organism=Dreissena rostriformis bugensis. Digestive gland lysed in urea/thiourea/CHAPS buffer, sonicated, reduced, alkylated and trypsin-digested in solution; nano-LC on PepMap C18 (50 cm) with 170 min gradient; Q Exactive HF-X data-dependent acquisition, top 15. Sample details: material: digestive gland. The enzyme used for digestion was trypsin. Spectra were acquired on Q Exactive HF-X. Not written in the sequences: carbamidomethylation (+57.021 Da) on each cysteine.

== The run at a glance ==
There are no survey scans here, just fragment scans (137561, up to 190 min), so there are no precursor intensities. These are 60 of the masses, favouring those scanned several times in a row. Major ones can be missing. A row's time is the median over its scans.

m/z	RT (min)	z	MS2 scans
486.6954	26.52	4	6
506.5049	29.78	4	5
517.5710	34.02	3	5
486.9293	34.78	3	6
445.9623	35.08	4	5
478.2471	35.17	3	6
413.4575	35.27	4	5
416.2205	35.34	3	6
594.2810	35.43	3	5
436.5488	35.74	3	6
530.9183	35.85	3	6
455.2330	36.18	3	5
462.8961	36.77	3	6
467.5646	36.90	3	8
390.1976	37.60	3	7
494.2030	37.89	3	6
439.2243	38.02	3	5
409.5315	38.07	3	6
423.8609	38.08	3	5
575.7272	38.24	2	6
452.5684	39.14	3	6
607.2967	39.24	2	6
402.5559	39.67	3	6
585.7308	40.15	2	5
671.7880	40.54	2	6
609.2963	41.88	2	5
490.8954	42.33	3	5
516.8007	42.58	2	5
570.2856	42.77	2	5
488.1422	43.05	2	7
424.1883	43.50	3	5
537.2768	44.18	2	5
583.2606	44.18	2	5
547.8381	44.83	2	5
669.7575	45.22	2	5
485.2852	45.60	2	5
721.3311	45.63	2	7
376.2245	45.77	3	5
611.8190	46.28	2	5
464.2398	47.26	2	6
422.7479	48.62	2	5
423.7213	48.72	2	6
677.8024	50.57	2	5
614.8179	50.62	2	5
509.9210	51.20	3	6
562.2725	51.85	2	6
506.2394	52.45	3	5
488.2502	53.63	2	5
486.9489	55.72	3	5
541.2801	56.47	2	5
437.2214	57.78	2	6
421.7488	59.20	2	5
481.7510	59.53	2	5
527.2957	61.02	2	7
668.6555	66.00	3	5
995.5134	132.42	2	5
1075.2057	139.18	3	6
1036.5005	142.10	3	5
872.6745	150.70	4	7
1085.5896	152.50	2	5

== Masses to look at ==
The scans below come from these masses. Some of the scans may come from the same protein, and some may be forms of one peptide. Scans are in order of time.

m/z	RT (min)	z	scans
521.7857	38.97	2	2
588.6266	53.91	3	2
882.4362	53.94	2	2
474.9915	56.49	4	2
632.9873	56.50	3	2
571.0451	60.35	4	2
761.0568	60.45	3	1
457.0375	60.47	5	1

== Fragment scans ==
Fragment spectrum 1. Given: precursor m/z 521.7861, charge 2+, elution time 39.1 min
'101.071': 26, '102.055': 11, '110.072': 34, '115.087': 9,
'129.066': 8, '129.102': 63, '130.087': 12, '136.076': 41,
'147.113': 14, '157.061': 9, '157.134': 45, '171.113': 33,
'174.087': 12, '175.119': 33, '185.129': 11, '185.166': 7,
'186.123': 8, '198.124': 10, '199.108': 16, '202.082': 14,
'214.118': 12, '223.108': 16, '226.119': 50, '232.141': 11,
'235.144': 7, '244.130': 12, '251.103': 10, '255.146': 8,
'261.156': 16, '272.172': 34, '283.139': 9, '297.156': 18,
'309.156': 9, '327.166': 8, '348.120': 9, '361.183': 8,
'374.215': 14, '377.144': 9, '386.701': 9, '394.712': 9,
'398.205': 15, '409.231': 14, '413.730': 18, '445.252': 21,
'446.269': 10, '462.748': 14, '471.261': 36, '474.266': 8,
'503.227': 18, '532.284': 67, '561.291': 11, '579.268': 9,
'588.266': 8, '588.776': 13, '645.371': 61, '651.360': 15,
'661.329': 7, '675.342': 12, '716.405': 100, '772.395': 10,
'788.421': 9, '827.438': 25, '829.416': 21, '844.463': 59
Assignments: 175.119 [y1 +R], 374.215 [y3 +AQ], 445.252 [y4 +A], 532.284 [y5 +S], 645.371 [y6 +L], 716.405 [y7 +A], 844.463 [y8 +Q], 471.261 [y9++ +P], 199.108 [b2 +TP], 327.166 [b3 +Q], 398.205 [b4 +A], 827.438 [y8-NH3], 413.730 [y8-H2O++], 462.748 [y9-NH3++], 309.156 [b3-H2O], 171.113 [a2], 157.134 [internal AL-CO], 185.129 [internal AL], 198.124 [internal PQ-CO], 226.119 [internal PQ], 297.156 [internal PQA], 101.071 [Imm-Q]
Possible peptides: {"TPQALSAAQR": "high, 99%"}
From: HTH cro/C1-type domain-containing protein (DPMN_080740, A0A9D3YRI7, Dreissena polymorpha)

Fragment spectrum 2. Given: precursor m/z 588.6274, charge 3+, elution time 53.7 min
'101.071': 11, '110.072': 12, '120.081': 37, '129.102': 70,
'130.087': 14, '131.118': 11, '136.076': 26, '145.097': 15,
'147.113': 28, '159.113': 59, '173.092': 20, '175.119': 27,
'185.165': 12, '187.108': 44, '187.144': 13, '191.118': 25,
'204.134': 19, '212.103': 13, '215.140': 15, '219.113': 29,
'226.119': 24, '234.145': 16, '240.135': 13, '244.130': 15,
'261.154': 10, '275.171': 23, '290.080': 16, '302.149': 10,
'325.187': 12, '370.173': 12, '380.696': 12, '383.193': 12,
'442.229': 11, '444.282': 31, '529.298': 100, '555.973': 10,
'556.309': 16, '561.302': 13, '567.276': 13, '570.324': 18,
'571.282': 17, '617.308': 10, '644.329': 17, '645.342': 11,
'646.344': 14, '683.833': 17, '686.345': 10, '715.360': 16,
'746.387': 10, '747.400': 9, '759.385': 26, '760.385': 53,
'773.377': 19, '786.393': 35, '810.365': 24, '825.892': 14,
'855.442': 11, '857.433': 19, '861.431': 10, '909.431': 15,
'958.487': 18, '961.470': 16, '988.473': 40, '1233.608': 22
Assignments: 147.113 [y1 +K], 204.134 [y2 +G], 275.171 [y3 +A], 567.276 [y5 +YE], 810.365 [y7 +NE], 909.431 [y8 +V], 1233.608 [y11 +PQV], 617.308 [y11++], 825.892 [y14++ +CEK], 855.442 [b7], 129.102 [y1-H2O], 130.087 [y1-NH3], 187.108 [y2-NH3], 370.173 [b6-NH3++], 325.187 [internal PQV], 442.229 [internal VVNE], 101.071 [Imm-Q], 136.076 [Imm-Y]
Possible peptides: {"ICEKPQVVNEYEAGK": "high, 99%"}
From: HTH cro/C1-type domain-containing protein (DPMN_080740, A0A9D3YRI7, Dreissena polymorpha)

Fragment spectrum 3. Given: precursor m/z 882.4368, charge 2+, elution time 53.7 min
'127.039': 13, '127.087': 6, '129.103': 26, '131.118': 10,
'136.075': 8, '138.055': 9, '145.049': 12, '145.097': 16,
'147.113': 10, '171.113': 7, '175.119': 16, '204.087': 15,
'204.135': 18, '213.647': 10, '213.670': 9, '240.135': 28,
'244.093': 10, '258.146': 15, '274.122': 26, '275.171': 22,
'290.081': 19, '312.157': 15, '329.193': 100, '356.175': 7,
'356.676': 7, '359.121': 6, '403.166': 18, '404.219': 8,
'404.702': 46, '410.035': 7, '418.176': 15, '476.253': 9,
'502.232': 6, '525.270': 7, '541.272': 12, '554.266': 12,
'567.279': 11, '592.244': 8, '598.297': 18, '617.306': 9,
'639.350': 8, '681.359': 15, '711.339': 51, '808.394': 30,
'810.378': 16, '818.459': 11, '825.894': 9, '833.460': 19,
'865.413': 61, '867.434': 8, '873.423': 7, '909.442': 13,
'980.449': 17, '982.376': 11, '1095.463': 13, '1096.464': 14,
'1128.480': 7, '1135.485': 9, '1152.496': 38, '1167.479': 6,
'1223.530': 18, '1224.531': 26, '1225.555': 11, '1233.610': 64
Same neutral mass as scan 2, in a different charge state and at about the same time. The peaks in common include scan 2's y1, y2, y3, y5, y8, y11, y11++ and y14++.
Assignments: 147.113 [y1 +K], 204.135 [y2 +G], 275.171 [y3 +A], 404.219 [y4 +E], 567.279 [y5 +Y], 909.442 [y8 +VNE], 1233.610 [y11 +PQV], 617.306 [y11++], 681.359 [y12++ +K], 825.894 [y14++ +CE], 274.122 [b2 +IC], 403.166 [b3 +E], 129.103 [y1-H2O], 258.146 [y3-NH3], 873.423 [p-H2O++], 418.176 [internal CEK], 136.075 [Imm-Y]
Possible peptides: {"ICEKPQVVNEYEAGK": "high, 99%"}
From: HTH cro/C1-type domain-containing protein (DPMN_080740, A0A9D3YRI7, Dreissena polymorpha)

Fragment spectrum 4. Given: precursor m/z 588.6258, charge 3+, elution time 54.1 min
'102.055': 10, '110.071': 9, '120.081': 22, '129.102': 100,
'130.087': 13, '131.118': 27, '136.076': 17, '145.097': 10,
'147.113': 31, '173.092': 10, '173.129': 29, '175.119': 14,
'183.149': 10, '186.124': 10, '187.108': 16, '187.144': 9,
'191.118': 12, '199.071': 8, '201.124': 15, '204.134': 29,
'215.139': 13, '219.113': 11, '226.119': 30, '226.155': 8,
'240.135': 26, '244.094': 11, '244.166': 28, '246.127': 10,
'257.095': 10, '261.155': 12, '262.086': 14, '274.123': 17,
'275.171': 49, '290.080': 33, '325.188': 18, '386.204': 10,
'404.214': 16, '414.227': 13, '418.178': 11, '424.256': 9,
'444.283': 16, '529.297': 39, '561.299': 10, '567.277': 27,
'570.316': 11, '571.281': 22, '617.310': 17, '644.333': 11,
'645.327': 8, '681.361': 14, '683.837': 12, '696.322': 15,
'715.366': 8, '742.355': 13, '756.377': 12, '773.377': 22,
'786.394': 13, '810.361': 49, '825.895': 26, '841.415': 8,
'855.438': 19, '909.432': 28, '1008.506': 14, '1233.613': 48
The same neutral mass as scan 3, in a different charge state and at about the same time. The peaks in common include that scan's y3, y4, y5, y8, y11, y11++, y12++ and y14++.
Assignments: 147.113 [y1 +K], 204.134 [y2 +G], 275.171 [y3 +A], 404.214 [y4 +E], 567.277 [y5 +Y], 696.322 [y6 +E], 810.361 [y7 +N], 909.432 [y8 +V], 1008.506 [y9 +V], 1233.613 [y11 +PQ], 617.310 [y11++], 681.361 [y12++ +K], 825.895 [y14++ +CE], 274.123 [b2 +IC], 756.377 [b6], 855.438 [b7 +V], 129.102 [y1-H2O], 130.087 [y1-NH3], 186.124 [y2-H2O], 187.108 [y2-NH3], 386.204 [y4-H2O], 246.127 [a2], 325.188 [internal PQV], 418.178 [internal CEK], 424.256 [internal PQVV], 102.055 [Imm-E], 136.076 [Imm-Y]
Possible peptides: {"ICEKPQVVNEYEAGK": "high, 99%"}
From: HTH cro/C1-type domain-containing protein (DPMN_080740, A0A9D3YRI7, Dreissena polymorpha)

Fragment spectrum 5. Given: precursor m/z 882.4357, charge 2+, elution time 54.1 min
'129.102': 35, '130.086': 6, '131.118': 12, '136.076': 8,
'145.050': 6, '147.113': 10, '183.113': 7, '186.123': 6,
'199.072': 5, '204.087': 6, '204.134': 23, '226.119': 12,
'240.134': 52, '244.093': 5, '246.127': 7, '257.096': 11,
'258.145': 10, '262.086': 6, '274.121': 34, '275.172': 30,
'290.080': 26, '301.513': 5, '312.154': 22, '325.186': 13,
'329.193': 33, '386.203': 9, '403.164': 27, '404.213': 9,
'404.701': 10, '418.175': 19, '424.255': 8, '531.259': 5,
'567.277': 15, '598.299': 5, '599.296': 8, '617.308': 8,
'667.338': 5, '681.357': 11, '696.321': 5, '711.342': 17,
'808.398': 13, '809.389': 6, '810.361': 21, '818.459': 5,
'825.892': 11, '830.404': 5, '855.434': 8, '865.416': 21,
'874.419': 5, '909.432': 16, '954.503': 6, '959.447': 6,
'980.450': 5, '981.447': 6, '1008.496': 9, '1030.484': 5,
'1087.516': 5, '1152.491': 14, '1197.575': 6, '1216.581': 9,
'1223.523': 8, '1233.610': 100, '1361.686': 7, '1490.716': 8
The same neutral mass as scan 4, at another charge and at about the same time. Recurring here: that scan's y6, y7, y8, y9, y11, y11++, y12++ and y14++.
Assignments: 147.113 [y1 +K], 204.134 [y2 +G], 275.172 [y3 +A], 404.213 [y4 +E], 567.277 [y5 +Y], 696.321 [y6 +E], 810.361 [y7 +N], 909.432 [y8 +V], 1008.496 [y9 +V], 1233.610 [y11 +PQ], 617.308 [y11++], 681.357 [y12++ +K], 825.892 [y14++ +CE], 274.121 [b2 +IC], 403.164 [b3 +E], 531.259 [b4 +K], 855.434 [b7 +PQV], 954.503 [b8 +V], 599.296 [b10++ +NE], 809.389 [b14++], 129.102 [y1-H2O], 130.086 [y1-NH3], 186.123 [y2-H2O], 258.145 [y3-NH3], 386.203 [y4-H2O], 1216.581 [y11-NH3], 246.127 [a2], 226.119 [internal PQ], 244.093 [internal NE], 262.086 [internal CE-CO], 290.080 [internal CE], 325.186 [internal PQV], 418.175 [internal CEK], 424.255 [internal PQVV], 667.338 [internal PQVVNE], 136.076 [Imm-Y]
Possible peptides: {"ICEKPQVVNEYEAGK": "high, 99%"}
From: HTH cro/C1-type domain-containing protein (DPMN_080740, A0A9D3YRI7, Dreissena polymorpha)

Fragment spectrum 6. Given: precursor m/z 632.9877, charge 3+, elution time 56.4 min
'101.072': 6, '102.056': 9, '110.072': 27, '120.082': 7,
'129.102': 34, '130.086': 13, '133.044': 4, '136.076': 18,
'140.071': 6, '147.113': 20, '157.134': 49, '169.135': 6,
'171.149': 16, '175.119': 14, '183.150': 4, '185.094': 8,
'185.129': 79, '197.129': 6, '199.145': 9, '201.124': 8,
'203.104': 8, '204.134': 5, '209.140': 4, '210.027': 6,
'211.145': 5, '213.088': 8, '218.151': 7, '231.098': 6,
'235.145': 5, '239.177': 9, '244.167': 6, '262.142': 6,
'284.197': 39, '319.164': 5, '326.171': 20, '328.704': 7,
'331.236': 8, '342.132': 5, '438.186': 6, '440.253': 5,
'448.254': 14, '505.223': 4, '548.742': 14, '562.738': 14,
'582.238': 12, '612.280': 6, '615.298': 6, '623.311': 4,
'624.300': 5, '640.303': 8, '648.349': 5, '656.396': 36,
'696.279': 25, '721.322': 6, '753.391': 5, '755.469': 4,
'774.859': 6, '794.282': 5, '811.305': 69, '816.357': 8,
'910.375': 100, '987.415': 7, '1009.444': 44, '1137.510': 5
Assignments: 147.113 [y1 +K], 218.151 [y2 +A], 331.236 [y3 +L], 656.396 [y6 +PLD], 328.704 [y6++], 755.469 [y7 +V], 648.349 [y11++], 231.098 [b2 +ET], 129.102 [y1-H2O], 130.086 [y1-NH3], 201.124 [y2-NH3], 213.088 [b2-H2O], 342.132 [b3-H2O], 721.322 [b6-H2O], 987.415 [b8-H2O], 562.738 [b9-H2O++], 612.280 [b10-H2O++], 774.859 [b13-H2O++], 102.056 [a1], 203.104 [a2], 326.171 [internal PLD], 110.072 [Imm-H]
Possible peptides: {"ETEELHHEHVPLDLAK": "fairly high, 90%"}
From: HTH cro/C1-type domain-containing protein (DPMN_080740, A0A9D3YRI7, Dreissena polymorpha)

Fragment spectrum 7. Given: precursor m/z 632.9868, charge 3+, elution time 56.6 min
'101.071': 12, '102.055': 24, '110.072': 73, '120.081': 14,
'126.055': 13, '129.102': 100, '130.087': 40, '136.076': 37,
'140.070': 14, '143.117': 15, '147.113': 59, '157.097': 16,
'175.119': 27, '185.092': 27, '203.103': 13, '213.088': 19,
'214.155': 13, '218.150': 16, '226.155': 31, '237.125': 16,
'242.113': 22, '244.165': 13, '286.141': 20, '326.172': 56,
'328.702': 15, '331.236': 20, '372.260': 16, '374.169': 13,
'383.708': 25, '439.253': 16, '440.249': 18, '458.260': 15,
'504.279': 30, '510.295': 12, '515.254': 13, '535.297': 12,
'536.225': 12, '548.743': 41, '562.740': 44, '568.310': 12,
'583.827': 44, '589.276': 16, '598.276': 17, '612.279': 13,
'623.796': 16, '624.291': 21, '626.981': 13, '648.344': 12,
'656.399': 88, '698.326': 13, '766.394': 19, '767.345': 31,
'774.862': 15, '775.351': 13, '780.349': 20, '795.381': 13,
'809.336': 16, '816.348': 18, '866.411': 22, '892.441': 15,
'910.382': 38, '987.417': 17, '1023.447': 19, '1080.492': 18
The same precursor as scan 6 and at about the same time. Shared peaks include that scan's y1, y2, y3, y6, y6++ and y11++.
Assignments: 147.113 [y1 +K], 218.150 [y2 +A], 331.236 [y3 +L], 656.399 [y6 +PLD], 328.702 [y6++], 648.344 [y11++], 129.102 [y1-H2O], 130.087 [y1-NH3], 213.088 [b2-H2O], 987.417 [b8-H2O], 562.740 [b9-H2O++], 612.279 [b10-H2O++], 774.862 [b13-H2O++], 102.055 [a1], 203.103 [a2], 626.981 [p-H2O+++], 326.172 [internal PLD], 439.253 [internal PLDL], 510.295 [internal PLDLA], 110.072 [Imm-H]
Possible peptides: {"ETEELHHEHVPLDLAK": "fairly high, 90%"}
From: HTH cro/C1-type domain-containing protein (DPMN_080740, A0A9D3YRI7, Dreissena polymorpha)

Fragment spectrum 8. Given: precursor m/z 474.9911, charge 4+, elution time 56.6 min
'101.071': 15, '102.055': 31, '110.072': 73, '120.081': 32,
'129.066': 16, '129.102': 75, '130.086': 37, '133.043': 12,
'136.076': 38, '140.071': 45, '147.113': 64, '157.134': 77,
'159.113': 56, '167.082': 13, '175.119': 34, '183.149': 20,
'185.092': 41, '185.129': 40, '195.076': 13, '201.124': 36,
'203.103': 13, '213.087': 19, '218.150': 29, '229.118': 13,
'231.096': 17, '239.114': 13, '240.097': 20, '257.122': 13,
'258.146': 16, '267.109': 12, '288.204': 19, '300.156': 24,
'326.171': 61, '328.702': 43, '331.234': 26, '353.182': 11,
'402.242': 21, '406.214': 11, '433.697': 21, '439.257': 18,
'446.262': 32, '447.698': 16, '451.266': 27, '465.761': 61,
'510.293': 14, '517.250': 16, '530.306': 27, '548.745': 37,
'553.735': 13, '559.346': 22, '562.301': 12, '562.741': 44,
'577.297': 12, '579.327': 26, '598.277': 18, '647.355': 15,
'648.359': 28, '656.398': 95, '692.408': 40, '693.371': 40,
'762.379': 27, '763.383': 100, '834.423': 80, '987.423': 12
The same neutral mass as scan 7, at another charge and at about the same time. Shared peaks include that scan's y1, y2, y3, y6 and y6++.
Assignments: 147.113 [y1 +K], 218.150 [y2 +A], 331.234 [y3 +L], 446.262 [y4 +D], 559.346 [y5 +L], 656.398 [y6 +P], 328.702 [y6++], 231.096 [b2 +ET], 129.102 [y1-H2O], 130.086 [y1-NH3], 201.124 [y2-NH3], 213.087 [b2-H2O], 987.423 [b8-H2O], 562.741 [b9-H2O++], 102.055 [a1], 203.103 [a2], 300.156 [internal DLA], 326.171 [internal PLD], 439.257 [internal PLDL], 510.293 [internal PLDLA], 517.250 [internal ELHH], 110.072 [Imm-H]
Possible peptides: {"ETEELHHEHVPLDLAK": "high, 99%"}
From: HTH cro/C1-type domain-containing protein (DPMN_080740, A0A9D3YRI7, Dreissena polymorpha)

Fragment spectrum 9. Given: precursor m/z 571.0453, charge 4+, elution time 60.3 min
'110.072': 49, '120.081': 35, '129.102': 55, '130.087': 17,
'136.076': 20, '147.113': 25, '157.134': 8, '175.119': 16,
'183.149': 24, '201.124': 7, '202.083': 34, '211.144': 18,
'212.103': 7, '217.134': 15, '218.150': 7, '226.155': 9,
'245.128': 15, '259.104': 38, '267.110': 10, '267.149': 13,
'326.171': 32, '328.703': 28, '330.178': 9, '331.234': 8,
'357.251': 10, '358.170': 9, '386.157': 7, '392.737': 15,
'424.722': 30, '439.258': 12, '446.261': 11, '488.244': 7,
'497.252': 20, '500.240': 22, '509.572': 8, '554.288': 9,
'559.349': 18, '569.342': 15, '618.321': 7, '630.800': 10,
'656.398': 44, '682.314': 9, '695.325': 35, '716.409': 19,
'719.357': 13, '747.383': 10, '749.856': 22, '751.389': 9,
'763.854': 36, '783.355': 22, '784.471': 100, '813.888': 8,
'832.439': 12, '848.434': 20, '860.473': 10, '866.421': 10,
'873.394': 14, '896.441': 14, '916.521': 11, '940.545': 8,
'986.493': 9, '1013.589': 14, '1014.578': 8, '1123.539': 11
Compared with scan 6, the neutral mass is about 384.21 Da heavier. The peaks in common include that scan's y1, y2, y3, y6 and y6++.
Assignments: 147.113 [y1 +K], 218.150 [y2 +A], 331.234 [y3 +L], 446.261 [y4 +D], 559.349 [y5 +L], 656.398 [y6 +P], 328.703 [y6++], 873.394 [b7], 1123.539 [b9 +LH], 630.800 [b10++ +H], 695.325 [b11++ +E], 763.854 [b12++ +H], 509.572 [b12+++], 129.102 [y1-H2O], 130.087 [y1-NH3], 201.124 [a2], 326.171 [internal PLD], 439.258 [internal PLDL], 110.072 [Imm-H]
Possible peptides: {"LDRETEELHHEHVPLDLAK": "high, 99%"}
From: HTH cro/C1-type domain-containing protein (DPMN_080740, A0A9D3YRI7, Dreissena polymorpha)

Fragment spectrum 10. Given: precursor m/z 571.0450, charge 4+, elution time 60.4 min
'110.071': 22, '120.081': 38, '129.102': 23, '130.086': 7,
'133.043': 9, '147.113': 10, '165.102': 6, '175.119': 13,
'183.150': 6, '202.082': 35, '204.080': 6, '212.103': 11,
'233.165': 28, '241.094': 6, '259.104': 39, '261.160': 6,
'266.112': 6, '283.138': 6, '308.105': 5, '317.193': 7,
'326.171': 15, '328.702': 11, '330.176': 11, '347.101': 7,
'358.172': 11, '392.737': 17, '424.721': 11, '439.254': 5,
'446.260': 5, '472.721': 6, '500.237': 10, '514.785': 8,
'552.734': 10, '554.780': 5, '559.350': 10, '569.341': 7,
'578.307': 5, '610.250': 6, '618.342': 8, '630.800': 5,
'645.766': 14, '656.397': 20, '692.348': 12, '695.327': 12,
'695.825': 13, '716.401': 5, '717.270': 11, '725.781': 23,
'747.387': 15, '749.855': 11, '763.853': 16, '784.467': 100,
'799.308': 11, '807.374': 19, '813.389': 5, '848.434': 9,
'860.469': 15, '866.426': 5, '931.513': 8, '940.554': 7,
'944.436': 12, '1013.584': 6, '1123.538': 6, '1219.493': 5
Same precursor as scan 9 and at about the same time. The peaks in common include scan 9's b10++, b11++, b12++, y1, y4, y5, y6 and y6++.
Assignments: 147.113 [y1 +K], 446.260 [y4 +DLA], 559.350 [y5 +L], 656.397 [y6 +P], 328.702 [y6++], 1123.538 [b9], 630.800 [b10++ +H], 695.327 [b11++ +E], 763.853 [b12++ +H], 813.389 [b13++ +V], 129.102 [y1-H2O], 130.086 [y1-NH3], 110.071 [Imm-H], 695.825 [b11++ M+1]
Possible peptides: {"LDRETEELHHEHVPLDLAK": "fairly high, 90%"}
From: HTH cro/C1-type domain-containing protein (DPMN_080740, A0A9D3YRI7, Dreissena polymorpha)
Probable co-eluting peptide: IFCADCHDNNFAAR, 3+, precursor 570.91. Ions: 175.119 [y1], 261.160 [b2], 317.193 [y3], 578.307 [y5], 692.348 [y6], 807.374 [y7], 944.436 [y8], 1219.493 [y10]

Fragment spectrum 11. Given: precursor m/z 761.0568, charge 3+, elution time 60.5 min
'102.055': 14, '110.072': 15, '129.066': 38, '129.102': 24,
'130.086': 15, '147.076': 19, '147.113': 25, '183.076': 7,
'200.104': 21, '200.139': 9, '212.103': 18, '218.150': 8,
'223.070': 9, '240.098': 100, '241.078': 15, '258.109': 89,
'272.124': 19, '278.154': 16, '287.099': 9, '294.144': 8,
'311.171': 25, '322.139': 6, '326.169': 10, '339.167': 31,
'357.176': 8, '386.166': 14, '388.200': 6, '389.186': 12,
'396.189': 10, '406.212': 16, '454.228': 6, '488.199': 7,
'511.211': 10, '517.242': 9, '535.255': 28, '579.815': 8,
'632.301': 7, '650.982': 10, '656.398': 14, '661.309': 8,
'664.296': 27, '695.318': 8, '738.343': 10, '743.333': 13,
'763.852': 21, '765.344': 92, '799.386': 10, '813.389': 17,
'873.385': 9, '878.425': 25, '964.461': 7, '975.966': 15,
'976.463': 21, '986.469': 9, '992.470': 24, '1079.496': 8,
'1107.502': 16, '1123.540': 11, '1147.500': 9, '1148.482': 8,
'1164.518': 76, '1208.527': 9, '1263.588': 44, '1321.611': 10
The same neutral mass as scan 10, at another charge and at about the same time. Shared peaks include that scan's b9, b11++, b12++, b13++, y1 and y6.
Assignments: 147.113 [y1 +K], 218.150 [y2 +A], 656.398 [y6], 579.815 [y10++], 873.385 [b7], 986.469 [b8 +L], 1123.540 [b9 +H], 695.318 [b11++ +HE], 763.852 [b12++ +H], 813.389 [b13++ +V], 975.966 [b16++ +PLD], 129.102 [y1-H2O], 130.086 [y1-NH3], 200.139 [y2-H2O], 102.055 [Imm-E], 110.072 [Imm-H], 976.463 [b16++ M+1]
Possible peptides: {"LDRETEELHHEHVPLDLAK": "fairly high, 90%"}
From: HTH cro/C1-type domain-containing protein (DPMN_080740, A0A9D3YRI7, Dreissena polymorpha)

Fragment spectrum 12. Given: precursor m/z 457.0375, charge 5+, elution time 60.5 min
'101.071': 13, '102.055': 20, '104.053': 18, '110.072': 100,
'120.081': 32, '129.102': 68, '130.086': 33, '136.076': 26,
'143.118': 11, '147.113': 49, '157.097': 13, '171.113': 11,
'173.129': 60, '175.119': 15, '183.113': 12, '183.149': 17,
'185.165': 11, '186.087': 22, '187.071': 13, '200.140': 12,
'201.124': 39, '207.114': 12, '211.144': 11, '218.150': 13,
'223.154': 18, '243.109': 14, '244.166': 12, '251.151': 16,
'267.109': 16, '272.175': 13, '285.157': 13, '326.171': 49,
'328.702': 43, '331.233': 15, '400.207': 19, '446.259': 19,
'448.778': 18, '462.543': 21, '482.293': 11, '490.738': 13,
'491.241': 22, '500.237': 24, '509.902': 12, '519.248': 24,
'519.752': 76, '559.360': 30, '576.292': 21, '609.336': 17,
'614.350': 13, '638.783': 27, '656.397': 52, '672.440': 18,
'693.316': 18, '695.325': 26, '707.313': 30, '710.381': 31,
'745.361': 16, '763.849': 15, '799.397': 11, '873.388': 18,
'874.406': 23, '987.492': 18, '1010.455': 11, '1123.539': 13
Same neutral mass as scan 10, at another charge and at about the same time. Shared peaks include that scan's b9, b11++, b12++, y1, y4, y6 and y6++.
Assignments: 147.113 [y1 +K], 218.150 [y2 +A], 331.233 [y3 +L], 446.259 [y4 +D], 656.397 [y6 +PL], 328.702 [y6++], 873.388 [b7], 1123.539 [b9 +LH], 695.325 [b11++ +HE], 763.849 [b12++ +H], 129.102 [y1-H2O], 130.086 [y1-NH3], 200.140 [y2-H2O], 201.124 [a2], 326.171 [internal PLD], 102.055 [Imm-E], 110.072 [Imm-H]
Possible peptides: {"LDRETEELHHEHVPLDLAK": "high, 99%"}
From: HTH cro/C1-type domain-containing protein (DPMN_080740, A0A9D3YRI7, Dreissena polymorpha)
Probable co-eluting peptide: VGQVLEADFHQK, 3+, precursor 457.57. Ions: 157.097 [b2], 285.157 [b3], 745.361 [y6], 874.406 [y7], 987.492 [y8]

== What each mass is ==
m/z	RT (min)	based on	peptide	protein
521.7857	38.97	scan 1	TPQALSAAQR	HTH cro/C1-type domain-containing protein (A0A9D3YRI7)
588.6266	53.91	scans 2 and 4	ICEKPQVVNEYEAGK	HTH cro/C1-type domain-containing protein (A0A9D3YRI7)
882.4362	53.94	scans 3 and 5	ICEKPQVVNEYEAGK	HTH cro/C1-type domain-containing protein (A0A9D3YRI7)
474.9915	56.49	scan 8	ETEELHHEHVPLDLAK	HTH cro/C1-type domain-containing protein (A0A9D3YRI7)
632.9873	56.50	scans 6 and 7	ETEELHHEHVPLDLAK	HTH cro/C1-type domain-containing protein (A0A9D3YRI7)
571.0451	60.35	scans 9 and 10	LDRETEELHHEHVPLDLAK	HTH cro/C1-type domain-containing protein (A0A9D3YRI7)
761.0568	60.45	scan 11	LDRETEELHHEHVPLDLAK	HTH cro/C1-type domain-containing protein (A0A9D3YRI7)
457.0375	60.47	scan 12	LDRETEELHHEHVPLDLAK	HTH cro/C1-type domain-containing protein (A0A9D3YRI7)

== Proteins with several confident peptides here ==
- Scans 1, 2, 3, 4, 5, 6, 7, 8, 9, 10, 11 and 12: 4 peptides of HTH cro/C1-type domain-containing protein (DPMN_080740, A0A9D3YRI7, Dreissena polymorpha). These scans cover residues 24-33, 61-79 and 99-113 of its 147 residues.